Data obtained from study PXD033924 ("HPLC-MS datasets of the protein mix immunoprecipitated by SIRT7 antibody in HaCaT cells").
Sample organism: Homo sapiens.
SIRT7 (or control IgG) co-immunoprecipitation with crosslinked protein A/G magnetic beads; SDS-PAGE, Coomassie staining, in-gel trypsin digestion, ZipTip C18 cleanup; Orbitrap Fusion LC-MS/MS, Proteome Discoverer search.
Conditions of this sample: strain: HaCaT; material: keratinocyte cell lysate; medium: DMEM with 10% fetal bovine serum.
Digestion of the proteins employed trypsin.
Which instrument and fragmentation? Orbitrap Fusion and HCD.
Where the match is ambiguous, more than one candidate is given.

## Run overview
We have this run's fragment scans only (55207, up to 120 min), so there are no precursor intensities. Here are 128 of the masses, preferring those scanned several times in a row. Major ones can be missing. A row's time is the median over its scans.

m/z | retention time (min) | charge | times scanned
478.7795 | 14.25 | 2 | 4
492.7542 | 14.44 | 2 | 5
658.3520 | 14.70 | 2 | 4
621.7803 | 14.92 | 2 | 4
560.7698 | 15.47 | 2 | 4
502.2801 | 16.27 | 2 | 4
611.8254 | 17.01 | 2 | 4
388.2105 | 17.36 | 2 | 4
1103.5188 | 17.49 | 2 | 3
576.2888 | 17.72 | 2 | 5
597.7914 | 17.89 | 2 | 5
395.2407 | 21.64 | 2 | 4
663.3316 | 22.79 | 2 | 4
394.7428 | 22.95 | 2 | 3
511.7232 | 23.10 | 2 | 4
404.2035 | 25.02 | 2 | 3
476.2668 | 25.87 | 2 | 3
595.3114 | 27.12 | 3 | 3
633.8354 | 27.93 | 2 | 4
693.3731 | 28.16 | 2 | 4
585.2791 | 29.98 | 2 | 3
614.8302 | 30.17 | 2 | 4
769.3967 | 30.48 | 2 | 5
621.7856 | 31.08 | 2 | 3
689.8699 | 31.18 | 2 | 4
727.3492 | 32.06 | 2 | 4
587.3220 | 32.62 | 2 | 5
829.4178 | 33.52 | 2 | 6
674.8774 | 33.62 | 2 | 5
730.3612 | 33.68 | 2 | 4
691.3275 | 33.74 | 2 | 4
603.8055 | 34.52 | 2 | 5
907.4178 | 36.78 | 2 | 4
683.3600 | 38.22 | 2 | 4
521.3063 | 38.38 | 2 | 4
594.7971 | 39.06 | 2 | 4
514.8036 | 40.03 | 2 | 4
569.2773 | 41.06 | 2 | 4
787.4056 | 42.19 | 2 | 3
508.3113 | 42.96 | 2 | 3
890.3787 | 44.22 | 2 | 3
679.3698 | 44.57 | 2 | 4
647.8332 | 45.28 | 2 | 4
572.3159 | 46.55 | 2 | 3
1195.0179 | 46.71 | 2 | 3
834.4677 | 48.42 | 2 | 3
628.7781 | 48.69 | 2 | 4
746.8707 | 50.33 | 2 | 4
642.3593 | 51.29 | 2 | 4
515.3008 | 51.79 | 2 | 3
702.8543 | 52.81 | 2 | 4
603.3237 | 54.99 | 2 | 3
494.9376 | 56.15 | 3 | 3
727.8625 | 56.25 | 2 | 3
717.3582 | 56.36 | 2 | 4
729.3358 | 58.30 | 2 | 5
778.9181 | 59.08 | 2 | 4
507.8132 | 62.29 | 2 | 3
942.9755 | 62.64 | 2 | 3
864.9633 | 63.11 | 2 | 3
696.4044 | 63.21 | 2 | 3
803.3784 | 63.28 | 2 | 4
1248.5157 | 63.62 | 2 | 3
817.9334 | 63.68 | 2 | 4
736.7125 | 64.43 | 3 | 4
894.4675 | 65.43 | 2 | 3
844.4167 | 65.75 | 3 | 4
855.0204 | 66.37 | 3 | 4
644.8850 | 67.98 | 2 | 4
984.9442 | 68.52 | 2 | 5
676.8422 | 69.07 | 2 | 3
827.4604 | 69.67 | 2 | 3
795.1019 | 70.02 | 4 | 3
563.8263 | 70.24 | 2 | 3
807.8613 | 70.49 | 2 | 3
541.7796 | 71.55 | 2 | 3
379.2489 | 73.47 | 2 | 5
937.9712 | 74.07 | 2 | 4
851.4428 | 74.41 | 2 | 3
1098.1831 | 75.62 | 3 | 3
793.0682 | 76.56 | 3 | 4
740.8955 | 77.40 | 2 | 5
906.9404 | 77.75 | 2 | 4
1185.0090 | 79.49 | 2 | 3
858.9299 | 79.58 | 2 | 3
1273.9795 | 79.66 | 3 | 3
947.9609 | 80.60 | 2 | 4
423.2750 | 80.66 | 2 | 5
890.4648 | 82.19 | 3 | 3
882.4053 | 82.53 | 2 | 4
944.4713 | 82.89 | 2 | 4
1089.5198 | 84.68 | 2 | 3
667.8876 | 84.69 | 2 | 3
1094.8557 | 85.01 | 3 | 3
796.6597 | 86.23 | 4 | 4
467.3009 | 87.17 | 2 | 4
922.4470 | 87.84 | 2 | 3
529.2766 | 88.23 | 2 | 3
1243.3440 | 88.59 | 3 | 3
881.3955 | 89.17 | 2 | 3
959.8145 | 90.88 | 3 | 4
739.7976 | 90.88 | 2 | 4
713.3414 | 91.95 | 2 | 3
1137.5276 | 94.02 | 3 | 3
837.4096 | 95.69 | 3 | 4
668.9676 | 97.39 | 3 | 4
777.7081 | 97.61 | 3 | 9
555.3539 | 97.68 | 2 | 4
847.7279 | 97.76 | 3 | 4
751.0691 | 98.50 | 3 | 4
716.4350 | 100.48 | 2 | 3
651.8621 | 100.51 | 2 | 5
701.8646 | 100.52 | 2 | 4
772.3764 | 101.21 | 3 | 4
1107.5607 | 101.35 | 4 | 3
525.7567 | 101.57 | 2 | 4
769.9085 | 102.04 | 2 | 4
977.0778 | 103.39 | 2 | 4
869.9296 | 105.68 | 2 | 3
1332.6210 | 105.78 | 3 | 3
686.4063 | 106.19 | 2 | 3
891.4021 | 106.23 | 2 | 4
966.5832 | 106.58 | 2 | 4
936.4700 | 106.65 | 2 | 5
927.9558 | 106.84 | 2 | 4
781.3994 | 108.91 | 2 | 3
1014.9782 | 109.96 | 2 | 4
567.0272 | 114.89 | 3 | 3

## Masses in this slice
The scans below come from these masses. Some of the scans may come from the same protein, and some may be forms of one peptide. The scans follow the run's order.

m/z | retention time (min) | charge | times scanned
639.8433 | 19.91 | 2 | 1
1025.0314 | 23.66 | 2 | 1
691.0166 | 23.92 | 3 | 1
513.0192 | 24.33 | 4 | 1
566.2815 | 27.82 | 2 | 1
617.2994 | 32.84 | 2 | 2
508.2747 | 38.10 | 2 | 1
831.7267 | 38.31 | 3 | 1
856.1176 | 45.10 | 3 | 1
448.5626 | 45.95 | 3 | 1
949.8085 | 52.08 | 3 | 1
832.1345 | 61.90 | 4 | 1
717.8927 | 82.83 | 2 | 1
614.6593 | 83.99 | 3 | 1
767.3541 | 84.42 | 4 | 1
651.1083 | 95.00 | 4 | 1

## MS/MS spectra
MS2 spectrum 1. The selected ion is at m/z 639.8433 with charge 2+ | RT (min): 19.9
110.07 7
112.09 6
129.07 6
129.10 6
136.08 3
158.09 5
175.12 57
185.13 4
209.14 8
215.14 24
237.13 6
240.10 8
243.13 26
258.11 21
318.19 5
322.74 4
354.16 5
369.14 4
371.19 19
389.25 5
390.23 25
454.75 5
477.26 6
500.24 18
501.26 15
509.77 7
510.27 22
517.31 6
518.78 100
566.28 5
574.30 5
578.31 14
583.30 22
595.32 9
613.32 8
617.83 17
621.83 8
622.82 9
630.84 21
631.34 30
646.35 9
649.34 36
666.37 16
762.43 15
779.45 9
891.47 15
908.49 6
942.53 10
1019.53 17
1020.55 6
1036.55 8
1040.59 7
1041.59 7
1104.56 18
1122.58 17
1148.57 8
Peptide call: LEQEIATYRR, 0.99
From: Keratin, type I cytoskeletal 14 (KRT14, P02533) (or a close relative)
Identified fragments: 112.09 imm(R-NH3), 136.08 imm(Y), 158.09 y1-NH3, 175.12 y1, 185.13 internal IA, 215.14 a2, 240.10 internal EQ-H2O, 243.13 b2, 258.11 internal EQ, 354.16 b3-NH3, 371.19 b3, 390.23 y6++, 454.75 y7++, 477.26 y3-NH3, 500.24 b4, 509.77 y8-H2O++, 510.27 y8-NH3++, 518.78 y8++, 574.30 y9-H2O++, 578.31 y4-NH3, 583.30 y9++, 595.32 y4, 613.32 b5, 630.84 precursor-H2O++, 631.34 precursor-NH3++, 649.34 y5-NH3, 666.37 y5, 762.43 y6-NH3, 779.45 y6, 891.47 y7-NH3, 908.49 y7, 1019.53 y8-NH3, 1036.55 y8, 1104.56 b9, 1148.57 y9-NH3

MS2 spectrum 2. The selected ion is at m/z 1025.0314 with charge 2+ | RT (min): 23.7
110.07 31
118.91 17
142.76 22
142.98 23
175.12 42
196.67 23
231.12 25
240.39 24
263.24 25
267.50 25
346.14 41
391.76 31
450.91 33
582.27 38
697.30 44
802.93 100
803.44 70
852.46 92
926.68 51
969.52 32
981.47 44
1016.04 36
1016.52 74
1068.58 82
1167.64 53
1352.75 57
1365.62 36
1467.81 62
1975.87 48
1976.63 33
Peptide call: VMDVHDGKVVSTHEQVLR, 0.99
From: Keratin, type I cytoskeletal 14 (KRT14, P02533) (or a close relative)
Identified fragments: 110.07 imm(H), 175.12 y1, 231.12 b2, 346.14 b3, 582.27 b5, 697.30 b6, 802.93 y14++, 852.46 y15++, 969.52 y8, 981.47 b9, 1016.04 precursor-H2O++, 1016.52 precursor-NH3++, 1068.58 y9, 1167.64 y10, 1352.75 y12, 1467.81 y13

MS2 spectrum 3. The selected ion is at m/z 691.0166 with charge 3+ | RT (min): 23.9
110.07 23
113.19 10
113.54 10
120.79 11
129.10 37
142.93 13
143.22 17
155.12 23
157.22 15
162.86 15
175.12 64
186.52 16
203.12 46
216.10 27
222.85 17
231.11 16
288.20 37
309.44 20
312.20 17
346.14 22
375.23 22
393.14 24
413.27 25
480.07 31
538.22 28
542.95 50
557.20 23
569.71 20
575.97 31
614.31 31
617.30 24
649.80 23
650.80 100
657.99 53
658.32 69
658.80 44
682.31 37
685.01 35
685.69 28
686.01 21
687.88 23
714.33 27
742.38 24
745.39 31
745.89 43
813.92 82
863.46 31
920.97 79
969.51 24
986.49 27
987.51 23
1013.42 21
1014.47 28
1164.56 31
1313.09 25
Compared with scan 2, the neutral mass is about 21.98 Da heavier. Shared peaks include that scan's b2, b3, y1 and y8. Shifted by that mass, divided by the ion's charge: scan 2's y14++ to 813.92, y15++ to 863.46.
Peptide call: VMDVHDGKVVSTHEQVLR + a sodium ion in place of a proton (+21.982 Da) (site open), 0.90
From: Keratin, type I cytoskeletal 14 (KRT14, P02533) (or a close relative)
Identified fragments: 110.07 imm(H), 175.12 y1, 203.12 a2, 231.11 b2, 288.20 y2, 346.14 b3, 575.97 y15+++, 614.31 y16+++, 657.99 y17+++, 658.32 y17+++ isotope, 685.01 precursor-H2O+++, 714.33 b13++, 745.39 y13++, 745.89 y13++ isotope, 813.92 y14++, 863.46 y15++, 920.97 y16++, 969.51 y8, 986.49 y17++

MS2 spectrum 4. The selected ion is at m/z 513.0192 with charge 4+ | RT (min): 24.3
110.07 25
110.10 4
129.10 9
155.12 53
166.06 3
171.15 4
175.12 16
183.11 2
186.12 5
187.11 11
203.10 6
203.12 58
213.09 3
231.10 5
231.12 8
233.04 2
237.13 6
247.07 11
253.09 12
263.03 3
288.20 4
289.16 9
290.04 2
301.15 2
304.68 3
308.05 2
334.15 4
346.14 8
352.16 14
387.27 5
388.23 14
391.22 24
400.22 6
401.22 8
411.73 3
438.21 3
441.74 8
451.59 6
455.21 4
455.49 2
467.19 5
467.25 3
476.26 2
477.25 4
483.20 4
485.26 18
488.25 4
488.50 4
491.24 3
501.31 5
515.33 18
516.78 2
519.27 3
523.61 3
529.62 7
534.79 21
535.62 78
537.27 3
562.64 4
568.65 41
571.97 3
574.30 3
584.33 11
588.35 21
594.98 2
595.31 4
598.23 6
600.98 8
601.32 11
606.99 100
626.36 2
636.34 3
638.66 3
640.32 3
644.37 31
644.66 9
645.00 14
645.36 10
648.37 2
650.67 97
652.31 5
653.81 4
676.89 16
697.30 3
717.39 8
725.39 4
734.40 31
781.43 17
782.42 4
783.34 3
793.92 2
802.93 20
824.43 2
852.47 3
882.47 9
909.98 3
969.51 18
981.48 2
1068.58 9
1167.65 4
Same neutral mass as scan 2, at another charge. The peaks in common include that scan's b6, b9, y1, y8, y9, y10, y14++ and y15++.
Peptide call: VMDVHDGKVVSTHEQVLR, 0.99
From: Keratin, type I cytoskeletal 14 (KRT14, P02533) (or a close relative)
Identified fragments: 110.07 imm(H), 175.12 y1, 186.12 internal GK, 187.11 internal VS, 203.12 a2, 231.12 b2, 237.13 internal VH, 247.07 internal MD, 253.09 internal HD, 288.20 y2, 301.15 internal DGK, 346.14 b3, 352.16 internal DVH, 387.27 y3, 391.22 y6++, 400.22 internal DGKV, 438.21 internal HDGK, 441.74 y7++, 451.59 y12+++, 455.49 y16++++, 467.19 internal DVHD, 476.26 y8-H2O++, 483.20 internal MDVH, 485.26 y8++, 488.25 y17++++, 488.50 y17++++ isotope, 491.24 b9++, 515.33 y4, 534.79 y9++, 535.62 y14+++, 568.65 y15+++, 584.33 y10++, 606.99 y16+++, 626.36 y5-H2O, 644.37 y5, 648.37 y11++, 650.67 y17+++, 676.89 y12++, 697.30 b6, 725.39 y13-H2O++, 734.40 y13++, 781.43 y6, 793.92 y14-H2O++, 802.93 y14++, 852.47 y15++, 909.98 y16++, 969.51 y8, 981.48 b9, 1068.58 y9, 1167.65 y10

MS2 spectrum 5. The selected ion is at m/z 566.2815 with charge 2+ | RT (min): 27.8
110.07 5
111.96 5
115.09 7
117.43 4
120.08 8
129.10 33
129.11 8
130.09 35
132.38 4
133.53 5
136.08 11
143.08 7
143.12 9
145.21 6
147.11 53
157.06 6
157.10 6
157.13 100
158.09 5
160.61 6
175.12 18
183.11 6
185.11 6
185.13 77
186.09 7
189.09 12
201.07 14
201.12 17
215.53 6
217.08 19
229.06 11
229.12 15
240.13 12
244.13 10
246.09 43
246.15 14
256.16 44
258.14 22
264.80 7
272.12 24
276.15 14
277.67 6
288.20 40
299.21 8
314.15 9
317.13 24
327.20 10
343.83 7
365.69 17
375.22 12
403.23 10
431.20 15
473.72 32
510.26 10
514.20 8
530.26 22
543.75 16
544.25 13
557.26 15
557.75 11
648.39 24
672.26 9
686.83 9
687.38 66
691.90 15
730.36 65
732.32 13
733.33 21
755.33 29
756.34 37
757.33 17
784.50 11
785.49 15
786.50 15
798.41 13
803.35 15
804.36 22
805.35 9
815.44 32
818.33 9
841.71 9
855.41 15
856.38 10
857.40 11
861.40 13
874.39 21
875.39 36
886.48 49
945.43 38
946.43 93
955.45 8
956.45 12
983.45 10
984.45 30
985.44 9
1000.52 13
Peptide call: MNAQGNLDLR, 0.99
From: Supervillin (SVIL, O95425)
Identified fragments: 158.09 y1-NH3, 175.12 y1, 229.06 b2-NH3, 246.09 b2, 288.20 y2, 317.13 b3, 403.23 y3, 687.38 y6, 798.41 y7-NH3, 815.44 y7, 886.48 y8, 1000.52 y9

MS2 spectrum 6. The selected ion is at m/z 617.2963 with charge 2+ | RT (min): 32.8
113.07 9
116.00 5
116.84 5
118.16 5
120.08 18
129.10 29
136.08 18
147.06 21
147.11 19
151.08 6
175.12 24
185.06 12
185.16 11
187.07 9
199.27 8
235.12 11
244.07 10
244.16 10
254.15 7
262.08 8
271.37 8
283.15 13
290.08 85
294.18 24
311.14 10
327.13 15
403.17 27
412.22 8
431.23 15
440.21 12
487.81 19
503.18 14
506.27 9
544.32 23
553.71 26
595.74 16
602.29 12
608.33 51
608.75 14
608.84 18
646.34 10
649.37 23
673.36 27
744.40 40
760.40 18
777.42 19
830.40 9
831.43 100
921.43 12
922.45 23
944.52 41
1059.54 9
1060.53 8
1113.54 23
Peptide call: C[+71.0371]DISAEIQQR, 0.90
From: Protein PML (PML, P29590)
Identified fragments: 147.06 a1, 175.12 y1, 262.08 a2, 290.08 b2, 403.17 b3, 431.23 y3, 544.32 y4, 673.36 y5, 744.40 y6, 831.43 y7, 944.52 y8, 1059.54 y9

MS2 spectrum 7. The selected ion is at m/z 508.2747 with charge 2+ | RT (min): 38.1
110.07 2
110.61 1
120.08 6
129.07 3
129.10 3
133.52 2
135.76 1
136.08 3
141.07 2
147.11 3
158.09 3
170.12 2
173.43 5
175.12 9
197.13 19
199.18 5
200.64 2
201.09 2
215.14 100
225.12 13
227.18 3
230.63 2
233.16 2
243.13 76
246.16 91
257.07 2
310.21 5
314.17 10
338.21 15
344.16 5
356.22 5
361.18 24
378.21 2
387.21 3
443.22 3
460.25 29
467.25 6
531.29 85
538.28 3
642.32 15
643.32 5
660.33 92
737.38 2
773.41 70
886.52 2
Peptide call: ELLEAVDAR, 0.99
From: Protein PML (PML, P29590)
Identified fragments: 158.09 y1-NH3, 175.12 y1, 199.18 internal LL-CO, 201.09 internal EA, 215.14 a2, 225.12 b2-H2O, 227.18 internal LL, 230.63 y4++, 243.13 b2, 246.16 y2, 314.17 internal LEA, 338.21 b3-H2O, 344.16 y3-NH3, 356.22 b3, 361.18 y3, 378.21 y7-H2O++, 387.21 y7++, 443.22 y4-NH3, 460.25 y4, 467.25 b4-H2O, 531.29 y5, 642.32 y6-H2O, 660.33 y6, 773.41 y7

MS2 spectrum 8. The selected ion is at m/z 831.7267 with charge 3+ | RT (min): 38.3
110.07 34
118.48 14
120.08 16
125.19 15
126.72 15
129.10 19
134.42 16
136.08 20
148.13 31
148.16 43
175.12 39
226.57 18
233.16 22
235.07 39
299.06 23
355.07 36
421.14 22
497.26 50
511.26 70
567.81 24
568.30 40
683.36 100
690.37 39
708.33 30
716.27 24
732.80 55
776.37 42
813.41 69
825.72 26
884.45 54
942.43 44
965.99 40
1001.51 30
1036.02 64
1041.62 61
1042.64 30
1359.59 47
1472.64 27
Peptide call: RLLEGEDAHLS(fo)SSQFSSGSQSSR, 0.15; RLLEGEDAHLSS(fo)SQFSSGSQSSR, 0.15; RLLEGEDAHLSSS(fo)QFSSGSQSSR, 0.15
The doubt is over which residue is modified.
From: Keratin, type I cytoskeletal 14 (KRT14, P02533) (or a close relative), if the peptide is right
Identified fragments, assuming the first: 110.07 imm(H), 120.08 imm(F), 175.12 y1, 511.26 b9++, 567.81 b10++, 708.33 y7, 776.37 b14++, 813.41 b7, 825.72 precursor-H2O+++, 884.45 b8, 942.43 y9, 1359.59 y13, 1472.64 y14

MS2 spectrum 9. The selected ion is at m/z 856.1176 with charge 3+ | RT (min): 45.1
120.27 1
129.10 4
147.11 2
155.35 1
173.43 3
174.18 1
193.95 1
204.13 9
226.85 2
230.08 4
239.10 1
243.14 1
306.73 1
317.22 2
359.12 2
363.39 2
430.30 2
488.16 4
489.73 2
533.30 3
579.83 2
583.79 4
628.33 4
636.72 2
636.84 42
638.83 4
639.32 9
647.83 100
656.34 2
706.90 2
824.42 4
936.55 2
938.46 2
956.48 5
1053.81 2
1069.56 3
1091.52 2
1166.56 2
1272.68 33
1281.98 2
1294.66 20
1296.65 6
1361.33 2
Peptide call: not identified

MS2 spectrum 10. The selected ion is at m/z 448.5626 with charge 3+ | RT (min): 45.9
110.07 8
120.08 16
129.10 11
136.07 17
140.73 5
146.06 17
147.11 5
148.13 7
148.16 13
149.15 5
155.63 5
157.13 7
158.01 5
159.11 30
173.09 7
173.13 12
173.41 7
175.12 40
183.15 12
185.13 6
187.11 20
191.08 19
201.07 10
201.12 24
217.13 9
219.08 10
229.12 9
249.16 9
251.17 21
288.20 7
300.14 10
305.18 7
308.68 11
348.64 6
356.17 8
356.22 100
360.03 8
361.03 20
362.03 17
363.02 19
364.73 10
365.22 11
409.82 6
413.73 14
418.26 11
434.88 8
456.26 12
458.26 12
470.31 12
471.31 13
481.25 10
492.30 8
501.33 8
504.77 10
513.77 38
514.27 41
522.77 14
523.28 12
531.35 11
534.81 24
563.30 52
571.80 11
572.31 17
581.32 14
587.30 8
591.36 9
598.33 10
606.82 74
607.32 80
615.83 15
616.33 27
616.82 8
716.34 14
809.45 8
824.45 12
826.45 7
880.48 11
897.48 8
Peptide call: MSVEADIN(-nh3)GLRR, 0.75
From: Keratin, type I cytoskeletal 14 (KRT14, P02533) (or a close relative), if the peptide is right
Identified fragments: 175.12 y1, 191.08 a2, 201.07 b2-H2O, 219.08 b2, 251.17 y4++, 300.14 b3-H2O, 356.22 y6++, 413.73 y7++, 501.33 y4, 504.77 y9-H2O++, 513.77 y9++, 514.27 y9++ isotope, 563.30 y10++, 581.32 y5-NH3, 598.33 y5, 606.82 y11++, 607.32 y11++ isotope, 826.45 y7, 880.48 y8-NH3, 897.48 y8

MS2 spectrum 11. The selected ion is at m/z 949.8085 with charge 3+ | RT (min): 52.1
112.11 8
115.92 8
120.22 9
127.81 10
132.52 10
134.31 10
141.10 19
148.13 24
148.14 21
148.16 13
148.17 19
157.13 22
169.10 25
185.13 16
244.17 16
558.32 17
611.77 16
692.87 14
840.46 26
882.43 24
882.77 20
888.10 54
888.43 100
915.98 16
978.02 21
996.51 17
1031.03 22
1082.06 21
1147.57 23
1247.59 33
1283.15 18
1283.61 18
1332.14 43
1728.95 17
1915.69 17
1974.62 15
Peptide call: LAPASNMTSQRPVSSTGINFDN(deam)PSVQK, 0.15; LAPASNMTSQRPVSSTGIN(deam)FDNPSVQK, 0.15; LAPASNMTSQRPVSSTGINFDNPSVQK at M+1, 0.15; LAPASN(deam)MTSQRPVSSTGINFDNPSVQK, 0.05
From: Nuclear receptor coactivator 5 (NCOA5, Q9HCD5), if the peptide is right
Identified fragments, assuming the first: 157.13 a2, 185.13 b2, 558.32 y5, 888.43 y25+++, 1082.06 y20++, 1147.57 y21++, 1283.61 y24++, 1332.14 y25++

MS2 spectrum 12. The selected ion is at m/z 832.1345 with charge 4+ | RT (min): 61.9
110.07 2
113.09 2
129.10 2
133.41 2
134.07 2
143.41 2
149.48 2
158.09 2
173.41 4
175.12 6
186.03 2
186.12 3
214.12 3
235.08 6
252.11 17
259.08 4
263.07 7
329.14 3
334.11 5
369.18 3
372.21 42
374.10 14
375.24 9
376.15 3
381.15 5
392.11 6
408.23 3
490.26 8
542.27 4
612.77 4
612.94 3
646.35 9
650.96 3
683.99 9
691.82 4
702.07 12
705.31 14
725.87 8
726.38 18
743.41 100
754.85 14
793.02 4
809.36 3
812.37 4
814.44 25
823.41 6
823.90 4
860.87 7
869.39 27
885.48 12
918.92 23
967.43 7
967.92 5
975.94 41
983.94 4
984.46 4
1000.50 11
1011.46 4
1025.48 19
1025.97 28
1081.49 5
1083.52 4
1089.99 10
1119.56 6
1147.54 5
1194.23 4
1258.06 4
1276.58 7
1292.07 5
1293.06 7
Peptide call: NHEEEMNALRGQVGGDVNVEM(ox)DAAPGVDLSR, 0.99
From: Keratin, type I cytoskeletal 14 (KRT14, P02533) (or a close relative)
Identified fragments: 110.07 imm(H), 158.09 y1-NH3, 175.12 y1, 186.12 internal VN-CO, 214.12 internal VN, 235.08 b2-NH3, 252.11 b2, 263.07 internal M(ox)D, 329.14 internal DVN, 334.11 internal M(ox)DA, 369.18 internal PGVD, 372.21 y7++, 374.10 internal EM(ox)D-H2O, 375.24 y3, 381.15 b3, 392.11 internal EM(ox)D, 490.26 y4, 612.77 b10++, 646.35 y6, 650.96 b18+++, 683.99 b19+++, 705.31 b12++, 726.38 y7-NH3, 743.41 y7, 754.85 b13++, 814.44 y8, 860.87 b16-NH3++, 869.39 b16++, 885.48 y9, 918.92 b17++, 967.43 b18-NH3++, 975.94 b18++, 1000.50 y10, 1025.48 b19++, 1025.97 b19++ isotope, 1081.49 b20-NH3++, 1089.99 b20++, 1147.54 y11, 1276.58 y12, 1292.07 b24++

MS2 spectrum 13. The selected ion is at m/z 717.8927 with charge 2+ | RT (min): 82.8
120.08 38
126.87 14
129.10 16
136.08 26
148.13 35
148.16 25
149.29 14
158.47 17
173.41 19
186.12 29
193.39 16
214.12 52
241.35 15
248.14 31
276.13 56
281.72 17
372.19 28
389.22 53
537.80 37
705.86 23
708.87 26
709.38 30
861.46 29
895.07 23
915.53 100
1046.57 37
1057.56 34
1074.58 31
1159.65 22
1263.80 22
Peptide call: QFIMPVVSAISSR, 0.90
From: Histone-lysine N-methyltransferase 2A (KMT2A, Q03164)
Identified fragments: 120.08 imm(F), 248.14 a2, 276.13 b2, 372.19 b3-NH3, 389.22 b3, 709.38 precursor-NH3++, 915.53 y9, 1046.57 y10, 1159.65 y11

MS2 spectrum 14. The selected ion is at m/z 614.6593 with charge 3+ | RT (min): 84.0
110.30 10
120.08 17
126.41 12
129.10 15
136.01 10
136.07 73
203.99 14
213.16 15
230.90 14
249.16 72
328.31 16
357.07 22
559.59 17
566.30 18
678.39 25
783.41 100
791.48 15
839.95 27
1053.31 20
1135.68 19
Peptide call: YLTAEETDKIINYLR, 0.90
From: Nuclear receptor coactivator 5 (NCOA5, Q9HCD5)
Identified fragments: 136.07 imm(Y), 249.16 a2, 678.39 y5, 783.41 y13++, 791.48 y6, 839.95 y14++

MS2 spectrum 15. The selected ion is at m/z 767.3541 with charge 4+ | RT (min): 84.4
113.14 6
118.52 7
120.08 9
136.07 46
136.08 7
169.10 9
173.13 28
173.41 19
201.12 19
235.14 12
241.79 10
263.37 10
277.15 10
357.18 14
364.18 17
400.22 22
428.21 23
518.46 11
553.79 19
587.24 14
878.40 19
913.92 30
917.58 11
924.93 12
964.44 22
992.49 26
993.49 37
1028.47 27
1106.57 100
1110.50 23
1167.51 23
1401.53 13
Peptide call: SIYVGNVDYGATAEELEAHFHGC[+71.0371]GSVNR, 0.90
From: Polyadenylate-binding protein 2 (PABPN1, Q86U42) (or a close relative)
Identified fragments: 120.08 imm(F), 136.07 imm(Y), 173.13 a2, 201.12 b2, 364.18 b3, 878.40 y15++, 964.44 y17++, 1028.47 y19++, 1167.51 y21++

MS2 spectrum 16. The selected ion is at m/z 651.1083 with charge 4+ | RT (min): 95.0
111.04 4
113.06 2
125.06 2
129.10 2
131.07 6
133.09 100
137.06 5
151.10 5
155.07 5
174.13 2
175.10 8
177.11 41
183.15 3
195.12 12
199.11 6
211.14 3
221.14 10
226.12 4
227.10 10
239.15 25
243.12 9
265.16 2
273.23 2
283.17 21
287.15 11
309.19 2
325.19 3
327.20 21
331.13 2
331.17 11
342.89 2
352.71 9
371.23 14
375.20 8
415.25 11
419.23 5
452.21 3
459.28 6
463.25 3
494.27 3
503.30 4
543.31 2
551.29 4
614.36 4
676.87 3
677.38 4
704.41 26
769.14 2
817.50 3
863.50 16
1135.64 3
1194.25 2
Peptide call: none found

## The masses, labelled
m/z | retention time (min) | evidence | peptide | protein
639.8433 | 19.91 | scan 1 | LEQEIATYRR | KRT14 (or a close relative)
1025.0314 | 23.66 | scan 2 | VMDVHDGKVVSTHEQVLR | KRT14 (or a close relative)
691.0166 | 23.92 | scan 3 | VMDVHDGKVVSTHEQVLR with a sodium ion in place of a proton (+21.982 Da) (unlocalised) | KRT14 (or a close relative)
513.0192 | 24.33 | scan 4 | VMDVHDGKVVSTHEQVLR | KRT14 (or a close relative)
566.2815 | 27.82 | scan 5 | MNAQGNLDLR | SVIL
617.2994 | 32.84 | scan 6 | C[+71.0371]DISAEIQQR | PML
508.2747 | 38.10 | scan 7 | ELLEAVDAR | PML
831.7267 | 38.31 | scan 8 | RLLEGEDAHLS(fo)SSQFSSGSQSSR (only a guess) | KRT14 (or a close relative), if the peptide is right
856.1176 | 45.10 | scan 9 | not assigned | -
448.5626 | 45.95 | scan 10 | MSVEADIN(-nh3)GLRR (uncertain) | KRT14 (or a close relative), if the peptide is right
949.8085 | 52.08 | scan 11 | LAPASNMTSQRPVSSTGINFDN(deam)PSVQK (only a guess) | NCOA5, if the peptide is right
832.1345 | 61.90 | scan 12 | NHEEEMNALRGQVGGDVNVEM(ox)DAAPGVDLSR | KRT14 (or a close relative)
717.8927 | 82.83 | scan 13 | QFIMPVVSAISSR | KMT2A
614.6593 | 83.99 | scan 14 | YLTAEETDKIINYLR | NCOA5
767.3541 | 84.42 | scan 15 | SIYVGNVDYGATAEELEAHFHGC[+71.0371]GSVNR | PABPN1 (or a close relative)
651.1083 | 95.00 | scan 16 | not assigned | -

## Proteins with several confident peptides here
- Scans 1, 2, 3, 4 and 12: 3 peptides of Keratin, type I cytoskeletal 14 (KRT14, P02533). These scans cover residues 252-282, 408-417 and 452-469 of its 472 residues. 1 of the peptides could also come from a close relative. Scans 8 and 10 may belong here too.
- Scans 6 and 7: 2 peptides of Protein PML (PML, P29590). These scans cover residues 227-236 and 296-304 of its 882 residues.